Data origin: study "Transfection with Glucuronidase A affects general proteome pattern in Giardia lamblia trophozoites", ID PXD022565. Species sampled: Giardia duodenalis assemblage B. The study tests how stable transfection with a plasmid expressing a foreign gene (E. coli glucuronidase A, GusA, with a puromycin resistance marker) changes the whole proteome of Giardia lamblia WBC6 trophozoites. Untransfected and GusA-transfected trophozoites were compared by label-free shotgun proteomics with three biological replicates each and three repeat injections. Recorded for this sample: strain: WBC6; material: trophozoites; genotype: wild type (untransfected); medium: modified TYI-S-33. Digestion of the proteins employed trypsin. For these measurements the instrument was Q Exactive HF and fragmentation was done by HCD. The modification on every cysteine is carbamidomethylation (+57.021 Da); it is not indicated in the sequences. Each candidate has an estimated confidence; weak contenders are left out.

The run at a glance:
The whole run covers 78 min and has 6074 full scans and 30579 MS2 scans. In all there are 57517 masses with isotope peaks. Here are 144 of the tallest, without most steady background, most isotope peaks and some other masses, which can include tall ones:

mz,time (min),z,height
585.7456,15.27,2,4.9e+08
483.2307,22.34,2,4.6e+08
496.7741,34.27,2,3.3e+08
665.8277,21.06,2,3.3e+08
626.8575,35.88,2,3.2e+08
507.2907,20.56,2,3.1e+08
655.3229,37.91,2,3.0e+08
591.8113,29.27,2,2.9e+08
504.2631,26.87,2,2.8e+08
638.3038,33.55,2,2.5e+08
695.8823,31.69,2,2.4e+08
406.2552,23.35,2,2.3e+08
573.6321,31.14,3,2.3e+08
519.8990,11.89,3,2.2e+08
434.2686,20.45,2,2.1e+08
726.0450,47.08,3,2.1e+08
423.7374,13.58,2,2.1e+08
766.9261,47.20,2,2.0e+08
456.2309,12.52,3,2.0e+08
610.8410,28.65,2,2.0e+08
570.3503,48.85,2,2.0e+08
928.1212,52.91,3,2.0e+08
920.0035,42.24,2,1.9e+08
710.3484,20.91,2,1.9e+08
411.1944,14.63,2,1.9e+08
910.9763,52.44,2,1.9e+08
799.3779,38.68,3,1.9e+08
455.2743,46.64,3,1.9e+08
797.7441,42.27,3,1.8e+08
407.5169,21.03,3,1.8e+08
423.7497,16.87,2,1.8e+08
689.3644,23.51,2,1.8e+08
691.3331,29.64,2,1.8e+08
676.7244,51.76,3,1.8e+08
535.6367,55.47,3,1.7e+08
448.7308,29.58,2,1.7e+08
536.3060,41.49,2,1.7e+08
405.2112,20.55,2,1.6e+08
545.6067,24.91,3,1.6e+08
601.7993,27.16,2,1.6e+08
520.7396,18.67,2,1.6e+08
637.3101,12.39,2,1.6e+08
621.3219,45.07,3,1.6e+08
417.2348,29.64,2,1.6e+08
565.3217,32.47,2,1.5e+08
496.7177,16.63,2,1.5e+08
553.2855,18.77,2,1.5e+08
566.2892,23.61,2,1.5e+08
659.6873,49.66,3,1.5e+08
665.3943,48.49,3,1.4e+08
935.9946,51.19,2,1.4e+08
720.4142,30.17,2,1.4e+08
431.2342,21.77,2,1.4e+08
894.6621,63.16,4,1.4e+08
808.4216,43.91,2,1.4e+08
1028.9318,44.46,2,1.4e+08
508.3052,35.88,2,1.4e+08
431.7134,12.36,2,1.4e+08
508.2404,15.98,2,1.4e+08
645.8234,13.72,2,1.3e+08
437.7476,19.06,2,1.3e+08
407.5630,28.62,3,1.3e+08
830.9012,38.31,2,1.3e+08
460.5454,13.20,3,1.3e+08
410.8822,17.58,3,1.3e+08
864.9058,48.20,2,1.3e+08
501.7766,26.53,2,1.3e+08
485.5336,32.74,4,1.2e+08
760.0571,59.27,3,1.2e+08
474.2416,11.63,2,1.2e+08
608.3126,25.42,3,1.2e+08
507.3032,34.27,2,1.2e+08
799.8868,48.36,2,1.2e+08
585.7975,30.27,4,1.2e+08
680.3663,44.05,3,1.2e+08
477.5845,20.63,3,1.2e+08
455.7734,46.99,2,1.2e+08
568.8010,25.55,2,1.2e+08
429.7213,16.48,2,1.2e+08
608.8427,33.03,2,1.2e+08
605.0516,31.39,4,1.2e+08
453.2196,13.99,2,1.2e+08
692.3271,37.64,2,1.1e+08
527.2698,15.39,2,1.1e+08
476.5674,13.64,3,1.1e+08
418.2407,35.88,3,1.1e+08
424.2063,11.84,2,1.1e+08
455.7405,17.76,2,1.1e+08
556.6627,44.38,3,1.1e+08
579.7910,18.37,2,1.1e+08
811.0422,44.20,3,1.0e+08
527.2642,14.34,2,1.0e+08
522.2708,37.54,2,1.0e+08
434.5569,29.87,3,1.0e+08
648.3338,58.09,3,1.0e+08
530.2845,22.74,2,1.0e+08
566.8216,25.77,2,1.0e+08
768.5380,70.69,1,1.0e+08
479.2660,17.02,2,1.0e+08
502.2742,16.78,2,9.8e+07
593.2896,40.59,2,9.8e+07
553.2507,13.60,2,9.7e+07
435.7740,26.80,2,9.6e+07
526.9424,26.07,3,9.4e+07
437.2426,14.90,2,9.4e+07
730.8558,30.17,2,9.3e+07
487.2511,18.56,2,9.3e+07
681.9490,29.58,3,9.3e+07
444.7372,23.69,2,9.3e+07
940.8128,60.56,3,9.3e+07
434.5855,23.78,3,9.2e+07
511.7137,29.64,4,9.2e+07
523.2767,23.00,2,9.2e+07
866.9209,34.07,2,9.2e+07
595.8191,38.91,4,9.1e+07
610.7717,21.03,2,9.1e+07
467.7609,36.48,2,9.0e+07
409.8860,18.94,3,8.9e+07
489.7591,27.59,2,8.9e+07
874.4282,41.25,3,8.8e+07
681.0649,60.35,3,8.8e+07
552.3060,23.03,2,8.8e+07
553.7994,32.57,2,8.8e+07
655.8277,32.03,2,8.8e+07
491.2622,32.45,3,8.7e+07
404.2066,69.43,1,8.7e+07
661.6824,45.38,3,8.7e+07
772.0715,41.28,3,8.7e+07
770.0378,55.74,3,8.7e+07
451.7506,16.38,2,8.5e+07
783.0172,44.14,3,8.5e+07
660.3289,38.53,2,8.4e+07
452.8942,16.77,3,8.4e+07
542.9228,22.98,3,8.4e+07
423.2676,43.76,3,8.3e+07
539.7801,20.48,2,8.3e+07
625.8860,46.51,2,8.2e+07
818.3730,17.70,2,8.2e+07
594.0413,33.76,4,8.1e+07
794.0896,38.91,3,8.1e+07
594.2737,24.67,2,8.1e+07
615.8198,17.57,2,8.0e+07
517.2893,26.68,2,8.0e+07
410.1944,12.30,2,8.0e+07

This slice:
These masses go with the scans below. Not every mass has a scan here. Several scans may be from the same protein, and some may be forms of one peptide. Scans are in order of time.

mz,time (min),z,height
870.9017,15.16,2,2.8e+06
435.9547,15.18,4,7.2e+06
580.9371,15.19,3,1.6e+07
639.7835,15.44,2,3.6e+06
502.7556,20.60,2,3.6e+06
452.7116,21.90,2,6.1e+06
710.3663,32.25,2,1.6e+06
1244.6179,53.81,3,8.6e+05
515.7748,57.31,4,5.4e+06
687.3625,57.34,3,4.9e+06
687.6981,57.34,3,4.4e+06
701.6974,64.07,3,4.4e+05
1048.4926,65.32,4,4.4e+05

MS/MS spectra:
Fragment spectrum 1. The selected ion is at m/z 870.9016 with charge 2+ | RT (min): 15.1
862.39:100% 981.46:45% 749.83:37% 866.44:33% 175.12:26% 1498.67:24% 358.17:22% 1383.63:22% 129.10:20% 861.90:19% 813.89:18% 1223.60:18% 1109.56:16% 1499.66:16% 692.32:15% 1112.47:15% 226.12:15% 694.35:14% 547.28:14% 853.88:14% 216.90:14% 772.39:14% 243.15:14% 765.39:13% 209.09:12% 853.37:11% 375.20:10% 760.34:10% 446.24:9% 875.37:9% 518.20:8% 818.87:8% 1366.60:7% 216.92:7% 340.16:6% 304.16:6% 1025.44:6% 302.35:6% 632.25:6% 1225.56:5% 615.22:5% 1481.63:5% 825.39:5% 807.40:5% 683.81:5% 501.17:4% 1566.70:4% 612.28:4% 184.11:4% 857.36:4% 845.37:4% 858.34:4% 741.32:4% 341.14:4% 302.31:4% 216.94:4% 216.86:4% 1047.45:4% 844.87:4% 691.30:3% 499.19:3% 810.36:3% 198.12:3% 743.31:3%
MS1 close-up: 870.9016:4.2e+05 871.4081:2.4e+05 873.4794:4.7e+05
Likeliest peptide: NKDCNKDTAFTAAER - 0.99
Ions assigned: 862.39 precursor-NH3++; 981.46 y9; 749.83 y13++; 866.44 y8; 175.12 y1; 1498.67 y13; 358.17 b3; 1383.63 y12; 861.90 precursor-H2O++; 813.89 y14++; 1223.60 y11; 1109.56 y10; 692.32 y12++; 226.12 b2-NH3; 694.35 y6; 547.28 y5; 243.15 b2; 765.39 y7; 375.20 y3; 760.34 b6; 446.24 y4; 875.37 b7; 518.20 b4; 1366.60 b12; 340.16 b3-H2O; 304.16 y2; 632.25 b5; 615.22 b5-NH3; 1481.63 y13-NH3; 683.81 b12++; 501.17 b4-NH3; 857.36 b7-H2O; 858.34 b7-NH3; 741.32 y13-NH3++; 341.14 b3-NH3; 1047.45 b9; 743.31 b6-NH3

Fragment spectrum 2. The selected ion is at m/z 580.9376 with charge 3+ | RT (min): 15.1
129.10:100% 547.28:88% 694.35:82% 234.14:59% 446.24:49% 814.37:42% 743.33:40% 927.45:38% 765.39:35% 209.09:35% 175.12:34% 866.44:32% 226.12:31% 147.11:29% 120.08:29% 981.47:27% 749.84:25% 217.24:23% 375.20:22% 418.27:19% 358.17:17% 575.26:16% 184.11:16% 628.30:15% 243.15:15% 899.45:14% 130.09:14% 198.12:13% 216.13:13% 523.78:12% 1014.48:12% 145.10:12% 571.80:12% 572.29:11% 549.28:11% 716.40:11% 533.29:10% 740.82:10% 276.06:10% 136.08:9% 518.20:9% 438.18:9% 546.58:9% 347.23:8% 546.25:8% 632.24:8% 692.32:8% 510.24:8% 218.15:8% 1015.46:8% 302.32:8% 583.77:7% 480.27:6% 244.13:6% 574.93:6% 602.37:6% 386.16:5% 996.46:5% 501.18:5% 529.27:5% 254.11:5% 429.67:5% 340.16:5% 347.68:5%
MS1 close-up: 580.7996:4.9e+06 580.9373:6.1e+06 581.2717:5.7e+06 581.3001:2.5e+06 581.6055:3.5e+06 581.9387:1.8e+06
The same neutral mass as scan 1, in a different charge state and at about the same time. Recurring here: scan 1's y4, y5, y6, y7, y8, y9, y12++ and y13++.
Likeliest peptide: NKDCNKDTAFTAAER - 0.99
Ions assigned: 547.28 y5; 694.35 y6; 446.24 y4; 765.39 y7; 175.12 y1; 866.44 y8; 226.12 b2-NH3; 120.08 imm. F; 981.47 y9; 749.84 y13++; 375.20 y3; 358.17 b3; 575.26 precursor-NH3+++; 243.15 b2; 216.13 KD-CO internal; 740.82 y13-H2O++; 276.06 DC internal; 518.20 b4; 438.18 b7++; 632.24 b5; 692.32 y12++; 244.13 KD internal; 574.93 precursor-H2O+++; 501.18 b4-NH3; 529.27 y5-H2O; 429.67 b7-NH3++; 340.16 b3-H2O; 347.68 y6++
Likely co-fragmented peptide: RQEVDDALSK [z=2] - 147.11 y1; 234.14 y2; 347.23 y3; 418.27 y4; 533.29 y5; 628.30 b5; 743.33 b6; 814.37 b7; 927.45 b8; 1014.48 b9

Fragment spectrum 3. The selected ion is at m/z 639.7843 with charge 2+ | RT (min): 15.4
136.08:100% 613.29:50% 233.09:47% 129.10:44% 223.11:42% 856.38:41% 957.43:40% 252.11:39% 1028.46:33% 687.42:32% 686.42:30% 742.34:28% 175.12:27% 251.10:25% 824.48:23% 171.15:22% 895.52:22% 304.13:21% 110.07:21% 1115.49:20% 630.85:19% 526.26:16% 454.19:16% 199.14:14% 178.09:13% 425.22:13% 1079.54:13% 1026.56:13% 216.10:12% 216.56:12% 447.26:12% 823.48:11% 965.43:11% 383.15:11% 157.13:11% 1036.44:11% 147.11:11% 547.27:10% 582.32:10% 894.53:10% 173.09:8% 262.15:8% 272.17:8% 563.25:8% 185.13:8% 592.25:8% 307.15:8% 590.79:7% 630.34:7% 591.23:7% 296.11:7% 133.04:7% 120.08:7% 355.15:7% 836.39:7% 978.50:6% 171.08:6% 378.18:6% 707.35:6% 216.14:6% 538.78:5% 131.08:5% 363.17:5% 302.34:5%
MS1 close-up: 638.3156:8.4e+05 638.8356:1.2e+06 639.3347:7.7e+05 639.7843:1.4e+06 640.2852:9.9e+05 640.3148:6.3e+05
Likeliest peptide: YSATNESTYSR - 0.99
Ions assigned: 136.08 imm. Y; 613.29 y5; 233.09 b2-H2O; 223.11 a2; 856.38 y7; 957.43 y8; 1028.46 y9; 742.34 y6; 175.12 y1; 251.10 b2; 304.13 b3-H2O; 1115.49 y10; 526.26 y4; 425.22 y3; 216.10 TN internal; 173.09 AT internal; 262.15 y2; 307.15 y5++

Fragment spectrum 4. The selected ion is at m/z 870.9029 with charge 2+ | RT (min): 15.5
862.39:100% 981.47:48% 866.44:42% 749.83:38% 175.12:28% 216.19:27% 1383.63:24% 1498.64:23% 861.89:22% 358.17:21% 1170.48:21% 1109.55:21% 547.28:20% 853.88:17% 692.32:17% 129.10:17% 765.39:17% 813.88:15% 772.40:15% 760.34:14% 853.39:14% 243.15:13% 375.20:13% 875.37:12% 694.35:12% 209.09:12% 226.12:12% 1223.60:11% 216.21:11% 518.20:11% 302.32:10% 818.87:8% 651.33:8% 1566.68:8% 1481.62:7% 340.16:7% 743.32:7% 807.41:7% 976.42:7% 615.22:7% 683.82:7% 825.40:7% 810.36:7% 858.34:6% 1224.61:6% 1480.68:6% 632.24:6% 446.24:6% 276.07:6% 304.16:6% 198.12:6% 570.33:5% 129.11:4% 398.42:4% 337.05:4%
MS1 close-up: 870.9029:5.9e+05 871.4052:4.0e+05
Same neutral mass as scan 2, at another charge and at about the same time. The peaks in common include scan 2's y4, y5, y6, y7, y8, y9, y12++ and y13++.
Likeliest peptide: NKDCNKDTAFTAAER - 0.99
Ions assigned: 862.39 precursor-NH3++; 981.47 y9; 866.44 y8; 749.83 y13++; 175.12 y1; 1383.63 y12; 1498.64 y13; 861.89 precursor-H2O++; 358.17 b3; 1109.55 y10; 547.28 y5; 692.32 y12++; 765.39 y7; 813.88 y14++; 760.34 b6; 243.15 b2; 375.20 y3; 875.37 b7; 694.35 y6; 226.12 b2-NH3; 1223.60 y11; 518.20 b4; 1566.68 b14; 1481.62 y13-NH3; 340.16 b3-H2O; 743.32 b6-NH3; 976.42 b8; 615.22 b5-NH3; 683.82 b12++; 858.34 b7-NH3; 632.24 b5; 446.24 y4; 276.07 DC internal; 304.16 y2; 129.11 imm. R

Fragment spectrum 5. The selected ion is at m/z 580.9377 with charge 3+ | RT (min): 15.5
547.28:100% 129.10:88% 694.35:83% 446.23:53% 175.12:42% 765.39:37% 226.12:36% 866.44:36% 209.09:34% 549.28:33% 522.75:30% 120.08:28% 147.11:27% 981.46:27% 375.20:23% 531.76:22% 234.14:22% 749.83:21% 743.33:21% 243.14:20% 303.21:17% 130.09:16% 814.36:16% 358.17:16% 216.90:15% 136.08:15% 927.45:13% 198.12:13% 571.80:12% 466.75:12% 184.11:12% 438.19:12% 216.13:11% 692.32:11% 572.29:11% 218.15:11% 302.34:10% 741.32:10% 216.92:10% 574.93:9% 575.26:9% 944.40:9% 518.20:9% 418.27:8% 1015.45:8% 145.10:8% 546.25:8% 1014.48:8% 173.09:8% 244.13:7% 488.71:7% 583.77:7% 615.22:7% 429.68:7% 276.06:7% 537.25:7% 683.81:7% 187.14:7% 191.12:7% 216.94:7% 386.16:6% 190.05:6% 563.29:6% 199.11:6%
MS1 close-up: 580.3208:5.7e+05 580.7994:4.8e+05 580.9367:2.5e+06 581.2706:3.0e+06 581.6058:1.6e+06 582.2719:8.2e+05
Same neutral mass as scan 4, in a different charge state and at about the same time. Shared peaks include that scan's y4, y5, y6, y7, y8, y9, y12++ and y13++.
Likeliest peptide: NKDCNKDTAFTAAER - 0.99
Ions assigned: 547.28 y5; 694.35 y6; 446.23 y4; 175.12 y1; 765.39 y7; 226.12 b2-NH3; 866.44 y8; 120.08 imm. F; 981.46 y9; 375.20 y3; 749.83 y13++; 243.14 b2; 358.17 b3; 438.19 b7++; 216.13 KD-CO internal; 692.32 y12++; 741.32 y13-NH3++; 574.93 precursor-H2O+++; 575.26 precursor-NH3+++; 518.20 b4; 145.10 TA-CO internal; 173.09 TA internal; 244.13 KD internal; 488.71 b8++; 615.22 b5-NH3; 429.68 b7-NH3++; 276.06 DC internal; 683.81 b12++
Likely co-fragmented peptide: RQEVDDALSK [z=2] - 147.11 y1; 234.14 y2; 418.27 y4; 743.33 b6; 814.36 b7; 927.45 b8; 1014.48 b9

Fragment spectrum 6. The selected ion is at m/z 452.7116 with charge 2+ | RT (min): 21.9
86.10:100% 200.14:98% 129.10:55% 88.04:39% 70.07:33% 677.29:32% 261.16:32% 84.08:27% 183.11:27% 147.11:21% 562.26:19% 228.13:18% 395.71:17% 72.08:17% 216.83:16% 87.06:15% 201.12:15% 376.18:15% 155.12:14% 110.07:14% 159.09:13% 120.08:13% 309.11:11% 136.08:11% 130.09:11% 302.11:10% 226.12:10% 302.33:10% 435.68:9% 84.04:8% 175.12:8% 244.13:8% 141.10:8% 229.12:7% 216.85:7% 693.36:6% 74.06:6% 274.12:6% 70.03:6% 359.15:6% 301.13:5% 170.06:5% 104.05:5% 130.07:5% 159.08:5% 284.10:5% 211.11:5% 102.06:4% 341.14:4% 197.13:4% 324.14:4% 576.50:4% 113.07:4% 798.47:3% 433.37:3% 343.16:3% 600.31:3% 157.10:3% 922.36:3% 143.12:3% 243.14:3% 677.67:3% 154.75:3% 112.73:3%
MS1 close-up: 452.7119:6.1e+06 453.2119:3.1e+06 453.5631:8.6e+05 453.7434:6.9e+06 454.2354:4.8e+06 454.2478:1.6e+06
Likeliest peptide: NLDWDNK - 0.99
Ions assigned: 86.10 imm. L/I; 200.14 a2; 129.10 y1-H2O; 88.04 imm. D; 677.29 y5; 261.16 y2; 84.08 imm. K-NH3; 147.11 y1; 562.26 y4; 228.13 b2; 87.06 a1; 201.12 LD-CO internal; 376.18 y3; 159.09 imm. W; 130.09 y1-NH3; 302.11 DW internal; 244.13 y2-NH3; 229.12 LD internal; 274.12 DW-CO internal; 359.15 y3-NH3; 211.11 b2-NH3; 343.16 b3; 243.14 y2-H2O

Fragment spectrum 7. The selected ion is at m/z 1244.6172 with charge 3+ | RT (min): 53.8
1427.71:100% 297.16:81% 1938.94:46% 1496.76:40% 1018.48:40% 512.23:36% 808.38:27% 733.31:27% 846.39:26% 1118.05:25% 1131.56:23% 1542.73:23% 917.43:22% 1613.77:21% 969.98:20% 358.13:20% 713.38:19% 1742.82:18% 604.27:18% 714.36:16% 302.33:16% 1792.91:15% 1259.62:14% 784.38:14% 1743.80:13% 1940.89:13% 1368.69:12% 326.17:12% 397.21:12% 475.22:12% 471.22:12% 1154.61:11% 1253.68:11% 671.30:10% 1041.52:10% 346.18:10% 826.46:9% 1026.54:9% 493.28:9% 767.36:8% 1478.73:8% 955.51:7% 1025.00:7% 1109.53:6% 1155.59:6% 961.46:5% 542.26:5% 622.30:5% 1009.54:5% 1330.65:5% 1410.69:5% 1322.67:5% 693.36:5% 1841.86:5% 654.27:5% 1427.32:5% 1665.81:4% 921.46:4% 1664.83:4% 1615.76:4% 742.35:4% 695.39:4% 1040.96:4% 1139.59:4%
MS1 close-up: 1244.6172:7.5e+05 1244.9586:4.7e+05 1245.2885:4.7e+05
Likeliest peptide: DNQIAELKELVDGAPAQPVEADPAQLTALEEENGR as its M+1 isotope - 0.99
Ions assigned: 1427.71 y13; 297.16 PAQ internal; 1938.94 y18; 1496.76 b14; 1018.48 y9; 512.23 PVEAD internal; 733.31 y6; 846.39 y7; 1118.05 y21++; 1131.56 y10; 1542.73 y14; 917.43 y8; 1613.77 y15; 969.98 y18++; 358.13 b3; 1742.82 y16; 604.27 y5; 714.36 y13++; 1792.91 b17; 1259.62 y11; 784.38 b7; 1368.69 b12; 326.17 PVE internal; 397.21 PVEA internal; 475.22 y4; 471.22 b4; 1154.61 b10; 1253.68 b11; 671.30 b6; 1041.52 b9; 346.18 y3; 493.28 PAQPV internal; 767.36 b7-NH3; 1478.73 b14-H2O; 1025.00 y19-H2O++; 1109.53 y21-NH3++; 961.46 y18-NH3++; 542.26 b5; 1330.65 y12; 1410.69 y13-NH3; 1841.86 y17; 654.27 b6-NH3; 921.46 y17++; 1664.83 b16

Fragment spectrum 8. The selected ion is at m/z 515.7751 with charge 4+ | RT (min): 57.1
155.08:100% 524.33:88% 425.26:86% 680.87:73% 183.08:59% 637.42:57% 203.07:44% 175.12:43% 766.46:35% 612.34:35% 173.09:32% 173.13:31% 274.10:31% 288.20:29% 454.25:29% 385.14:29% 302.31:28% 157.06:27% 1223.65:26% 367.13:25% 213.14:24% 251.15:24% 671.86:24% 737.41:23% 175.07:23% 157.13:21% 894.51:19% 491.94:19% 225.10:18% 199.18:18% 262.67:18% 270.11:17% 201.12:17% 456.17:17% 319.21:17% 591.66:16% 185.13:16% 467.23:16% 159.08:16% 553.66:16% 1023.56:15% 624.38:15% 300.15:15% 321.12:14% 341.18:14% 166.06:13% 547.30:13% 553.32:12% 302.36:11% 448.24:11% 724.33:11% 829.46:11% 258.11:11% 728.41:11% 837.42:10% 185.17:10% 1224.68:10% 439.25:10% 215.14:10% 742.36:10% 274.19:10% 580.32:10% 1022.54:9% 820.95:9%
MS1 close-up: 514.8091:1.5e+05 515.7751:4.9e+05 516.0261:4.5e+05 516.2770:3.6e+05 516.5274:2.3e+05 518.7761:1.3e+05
Likeliest peptide: EASDAIIHSLEQELVHLR - 0.99
Ions assigned: 524.33 y4; 425.26 y3; 680.87 y11++; 183.08 b2-H2O; 637.42 y5; 203.07 SD internal; 175.12 y1; 766.46 y6; 612.34 y10++; 173.09 a2; 173.13 SL-CO internal; 274.10 ASD internal; 288.20 y2; 454.25 y11+++; 385.14 b4-H2O; 213.14 y3++; 251.15 IH internal; 671.86 y11-H2O++; 737.41 y12++; 175.07 SD-CO internal; 157.13 AI-CO internal; 894.51 y7; 491.94 y12+++; 225.10 HS internal; 262.67 y4++; 270.11 b3-H2O; 201.12 SL internal; 456.17 b5-H2O; 319.21 y5++; 591.66 y15+++; 185.13 AI internal; 467.23 HSLE internal; 159.08 AS internal; 553.66 y14+++ isotope; 1023.56 y8; 300.15 DAI internal; 553.32 y14+++; 258.11 EQ internal; 728.41 y12-H2O++; 837.42 b8; 439.25 y7-NH3++; 820.95 y14-NH3++

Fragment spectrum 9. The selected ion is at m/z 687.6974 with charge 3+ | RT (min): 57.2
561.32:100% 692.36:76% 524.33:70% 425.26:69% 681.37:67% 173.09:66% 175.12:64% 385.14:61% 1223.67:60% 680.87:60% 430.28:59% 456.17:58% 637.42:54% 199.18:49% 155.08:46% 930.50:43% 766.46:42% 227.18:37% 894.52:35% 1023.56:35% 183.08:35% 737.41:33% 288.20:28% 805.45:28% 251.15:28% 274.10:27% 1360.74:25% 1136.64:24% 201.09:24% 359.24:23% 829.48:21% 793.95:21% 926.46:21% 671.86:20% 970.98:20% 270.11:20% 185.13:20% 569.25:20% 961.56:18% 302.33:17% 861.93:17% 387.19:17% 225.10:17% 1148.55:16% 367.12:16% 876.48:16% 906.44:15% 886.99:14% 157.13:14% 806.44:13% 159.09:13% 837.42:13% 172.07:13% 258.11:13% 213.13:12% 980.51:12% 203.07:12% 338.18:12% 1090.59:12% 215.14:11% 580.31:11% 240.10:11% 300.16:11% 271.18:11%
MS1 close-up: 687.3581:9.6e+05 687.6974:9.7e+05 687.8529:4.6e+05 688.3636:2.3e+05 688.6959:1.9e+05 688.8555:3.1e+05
Likeliest peptide: EASDAIIHSLEQELVHLR as its M+1 isotope - 0.99
Ions assigned: 524.33 y4; 425.26 y3; 681.37 precursor-H2O+++; 173.09 a2; 175.12 y1; 385.14 b4-H2O; 1223.67 y10; 680.87 y11++; 456.17 b5-H2O; 637.42 y5; 199.18 II-CO internal; 930.50 y16++; 766.46 y6; 227.18 II internal; 894.52 y7; 1023.56 y8; 183.08 b2-H2O; 737.41 y12++; 288.20 y2; 251.15 IH internal; 1360.74 y11; 1136.64 y9; 201.09 b2; 829.48 y14++; 793.95 y13++; 671.86 y11-H2O++; 270.11 b3-H2O; 185.13 AI internal; 569.25 b6-H2O; 387.19 SDAI internal; 225.10 HS internal; 1148.55 b11-H2O; 906.44 b9-H2O; 886.99 y15++; 157.13 AI-CO internal; 837.42 b8; 258.11 EQ internal; 213.13 y3++; 203.07 SD internal; 338.18 IHS internal; 240.10 EQ-H2O internal; 300.16 DAI internal; 271.18 y2-NH3

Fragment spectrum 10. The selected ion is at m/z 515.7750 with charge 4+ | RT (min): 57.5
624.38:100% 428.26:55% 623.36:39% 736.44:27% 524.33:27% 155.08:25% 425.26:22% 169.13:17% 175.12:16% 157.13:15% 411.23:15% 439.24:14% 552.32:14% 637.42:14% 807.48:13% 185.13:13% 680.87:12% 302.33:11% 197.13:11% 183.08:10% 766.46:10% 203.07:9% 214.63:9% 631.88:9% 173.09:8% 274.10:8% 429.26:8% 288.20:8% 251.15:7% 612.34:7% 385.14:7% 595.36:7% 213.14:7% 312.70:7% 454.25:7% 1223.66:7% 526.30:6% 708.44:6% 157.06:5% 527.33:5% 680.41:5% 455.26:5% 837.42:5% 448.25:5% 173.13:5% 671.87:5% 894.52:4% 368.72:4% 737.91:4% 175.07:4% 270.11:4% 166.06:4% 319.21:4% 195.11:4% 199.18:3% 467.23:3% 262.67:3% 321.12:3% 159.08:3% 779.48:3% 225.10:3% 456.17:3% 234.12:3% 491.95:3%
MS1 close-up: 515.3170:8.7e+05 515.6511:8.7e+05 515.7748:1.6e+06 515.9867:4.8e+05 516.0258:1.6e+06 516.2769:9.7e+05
The same precursor as scan 8 and at about the same time. The peaks in common include scan 8's y5, y5++, y6, y7, y10++, y11++, y11+++ and y12+++.
Likeliest peptide: EASDAIIHSLEQELVHLR - 0.99
Ions assigned: 524.33 y4; 425.26 y3; 175.12 y1; 637.42 y5; 680.87 y11++; 183.08 b2-H2O; 766.46 y6; 173.09 a2; 274.10 ASD internal; 288.20 y2; 612.34 y10++; 385.14 b4-H2O; 213.14 y3++; 454.25 y11+++; 837.42 b8; 671.87 y11-H2O++; 894.52 y7; 270.11 b3-H2O; 319.21 y5++; 467.23 HSLE internal; 262.67 y4++; 456.17 b5-H2O; 491.95 y12+++

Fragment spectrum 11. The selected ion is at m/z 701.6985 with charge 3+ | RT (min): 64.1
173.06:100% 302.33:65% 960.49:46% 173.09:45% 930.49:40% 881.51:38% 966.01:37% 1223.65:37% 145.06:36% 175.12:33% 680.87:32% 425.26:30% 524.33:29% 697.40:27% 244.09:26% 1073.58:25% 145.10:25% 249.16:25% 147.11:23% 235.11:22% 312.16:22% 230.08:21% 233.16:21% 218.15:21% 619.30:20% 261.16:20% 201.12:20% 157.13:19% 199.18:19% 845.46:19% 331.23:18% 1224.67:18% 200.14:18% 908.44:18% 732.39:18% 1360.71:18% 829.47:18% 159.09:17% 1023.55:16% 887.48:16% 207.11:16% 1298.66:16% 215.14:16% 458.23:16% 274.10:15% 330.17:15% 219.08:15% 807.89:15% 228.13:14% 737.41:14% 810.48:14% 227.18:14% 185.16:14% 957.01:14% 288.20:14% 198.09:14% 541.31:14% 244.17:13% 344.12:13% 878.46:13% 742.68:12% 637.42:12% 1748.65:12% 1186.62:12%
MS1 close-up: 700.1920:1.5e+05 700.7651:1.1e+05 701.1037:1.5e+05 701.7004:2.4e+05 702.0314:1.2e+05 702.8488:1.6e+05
Compared with scan 8, this peptide measures about 43.00 Da heavier. Recurring here: that scan's y1, y2, y3, y4, y5, y8, y11++ and y12++.
Likeliest peptide: [+43.0058]-EASDAIIHSLEQELVHLR - 0.90
Ions assigned: 173.06 b1; 930.49 y16++; 966.01 y17++; 1223.65 y10; 145.06 a1; 175.12 y1; 680.87 y11++; 425.26 y3; 524.33 y4; 244.09 b2; 908.44 b16++; 1360.71 y11; 829.47 y14++; 1023.55 y8; 737.41 y12++; 957.01 y17-H2O++; 288.20 y2; 878.46 y15-NH3++; 637.42 y5

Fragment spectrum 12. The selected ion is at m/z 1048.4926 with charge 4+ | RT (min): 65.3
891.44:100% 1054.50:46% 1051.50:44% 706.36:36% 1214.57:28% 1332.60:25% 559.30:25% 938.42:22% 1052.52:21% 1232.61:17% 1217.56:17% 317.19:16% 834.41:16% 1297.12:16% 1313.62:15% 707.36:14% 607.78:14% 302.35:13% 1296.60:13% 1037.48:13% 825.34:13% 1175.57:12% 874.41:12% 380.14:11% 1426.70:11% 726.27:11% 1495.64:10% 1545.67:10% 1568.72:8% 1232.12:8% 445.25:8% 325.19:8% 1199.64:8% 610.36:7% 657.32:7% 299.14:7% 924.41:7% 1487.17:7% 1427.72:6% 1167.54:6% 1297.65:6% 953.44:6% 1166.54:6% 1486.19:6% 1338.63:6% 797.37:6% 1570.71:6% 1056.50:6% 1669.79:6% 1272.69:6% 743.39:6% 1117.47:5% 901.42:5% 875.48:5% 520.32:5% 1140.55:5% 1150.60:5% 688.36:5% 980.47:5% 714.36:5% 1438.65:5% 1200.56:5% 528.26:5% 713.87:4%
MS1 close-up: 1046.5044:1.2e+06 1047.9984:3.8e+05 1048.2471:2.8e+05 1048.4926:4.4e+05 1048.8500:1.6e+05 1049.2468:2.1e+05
Likeliest peptide: DSEEHQVLIYVLGGVSQ[+0.9840]SEHAALETYDYYGQFNQAAR as its M+2 isotope - 0.65 or DSEEHQVLIYVLGGVSQSEHAALETYDYYGQFNQAAR as its M+3 isotope - 0.25
Ions assigned under the best match: 891.44 y8; 1054.50 y9; 1051.50 b9; 706.36 y6; 1214.57 b10; 1332.60 y11; 559.30 y5; 938.42 b8; 1232.61 b23++; 1217.56 y10; 317.19 y3; 834.41 y7; 1297.12 b24++; 1313.62 b11; 607.78 b10++; 1296.60 b11-NH3; 1037.48 y9-NH3; 825.34 b7; 874.41 y8-NH3; 380.14 TYD internal; 1426.70 b12; 726.27 b6; 1495.64 y12; 445.25 y4; 657.32 b11++; 1167.54 y20++; 1338.63 b25-H2O++; 1140.55 b21++; 714.36 b12++ isotope; 1438.65 y26++; 1200.56 y10-NH3; 713.87 b12++

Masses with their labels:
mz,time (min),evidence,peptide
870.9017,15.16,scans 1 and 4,NKDCNKDTAFTAAER
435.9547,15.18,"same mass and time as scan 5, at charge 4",NKDCNKDTAFTAAER
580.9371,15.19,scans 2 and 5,NKDCNKDTAFTAAER
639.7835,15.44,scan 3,YSATNESTYSR
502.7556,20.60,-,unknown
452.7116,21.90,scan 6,NLDWDNK
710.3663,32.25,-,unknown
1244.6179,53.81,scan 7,DNQIAELKELVDGAPAQPVEADPAQLTALEEENGR as its M+1 isotope
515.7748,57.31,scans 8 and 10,EASDAIIHSLEQELVHLR
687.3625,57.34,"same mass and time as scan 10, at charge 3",EASDAIIHSLEQELVHLR
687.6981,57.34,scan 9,EASDAIIHSLEQELVHLR as its M+1 isotope
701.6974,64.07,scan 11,[+43.0058]-EASDAIIHSLEQELVHLR
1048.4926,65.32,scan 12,DSEEHQVLIYVLGGVSQ[+0.9840]SEHAALETYDYYGQFNQAAR as its M+2 isotope (uncertain)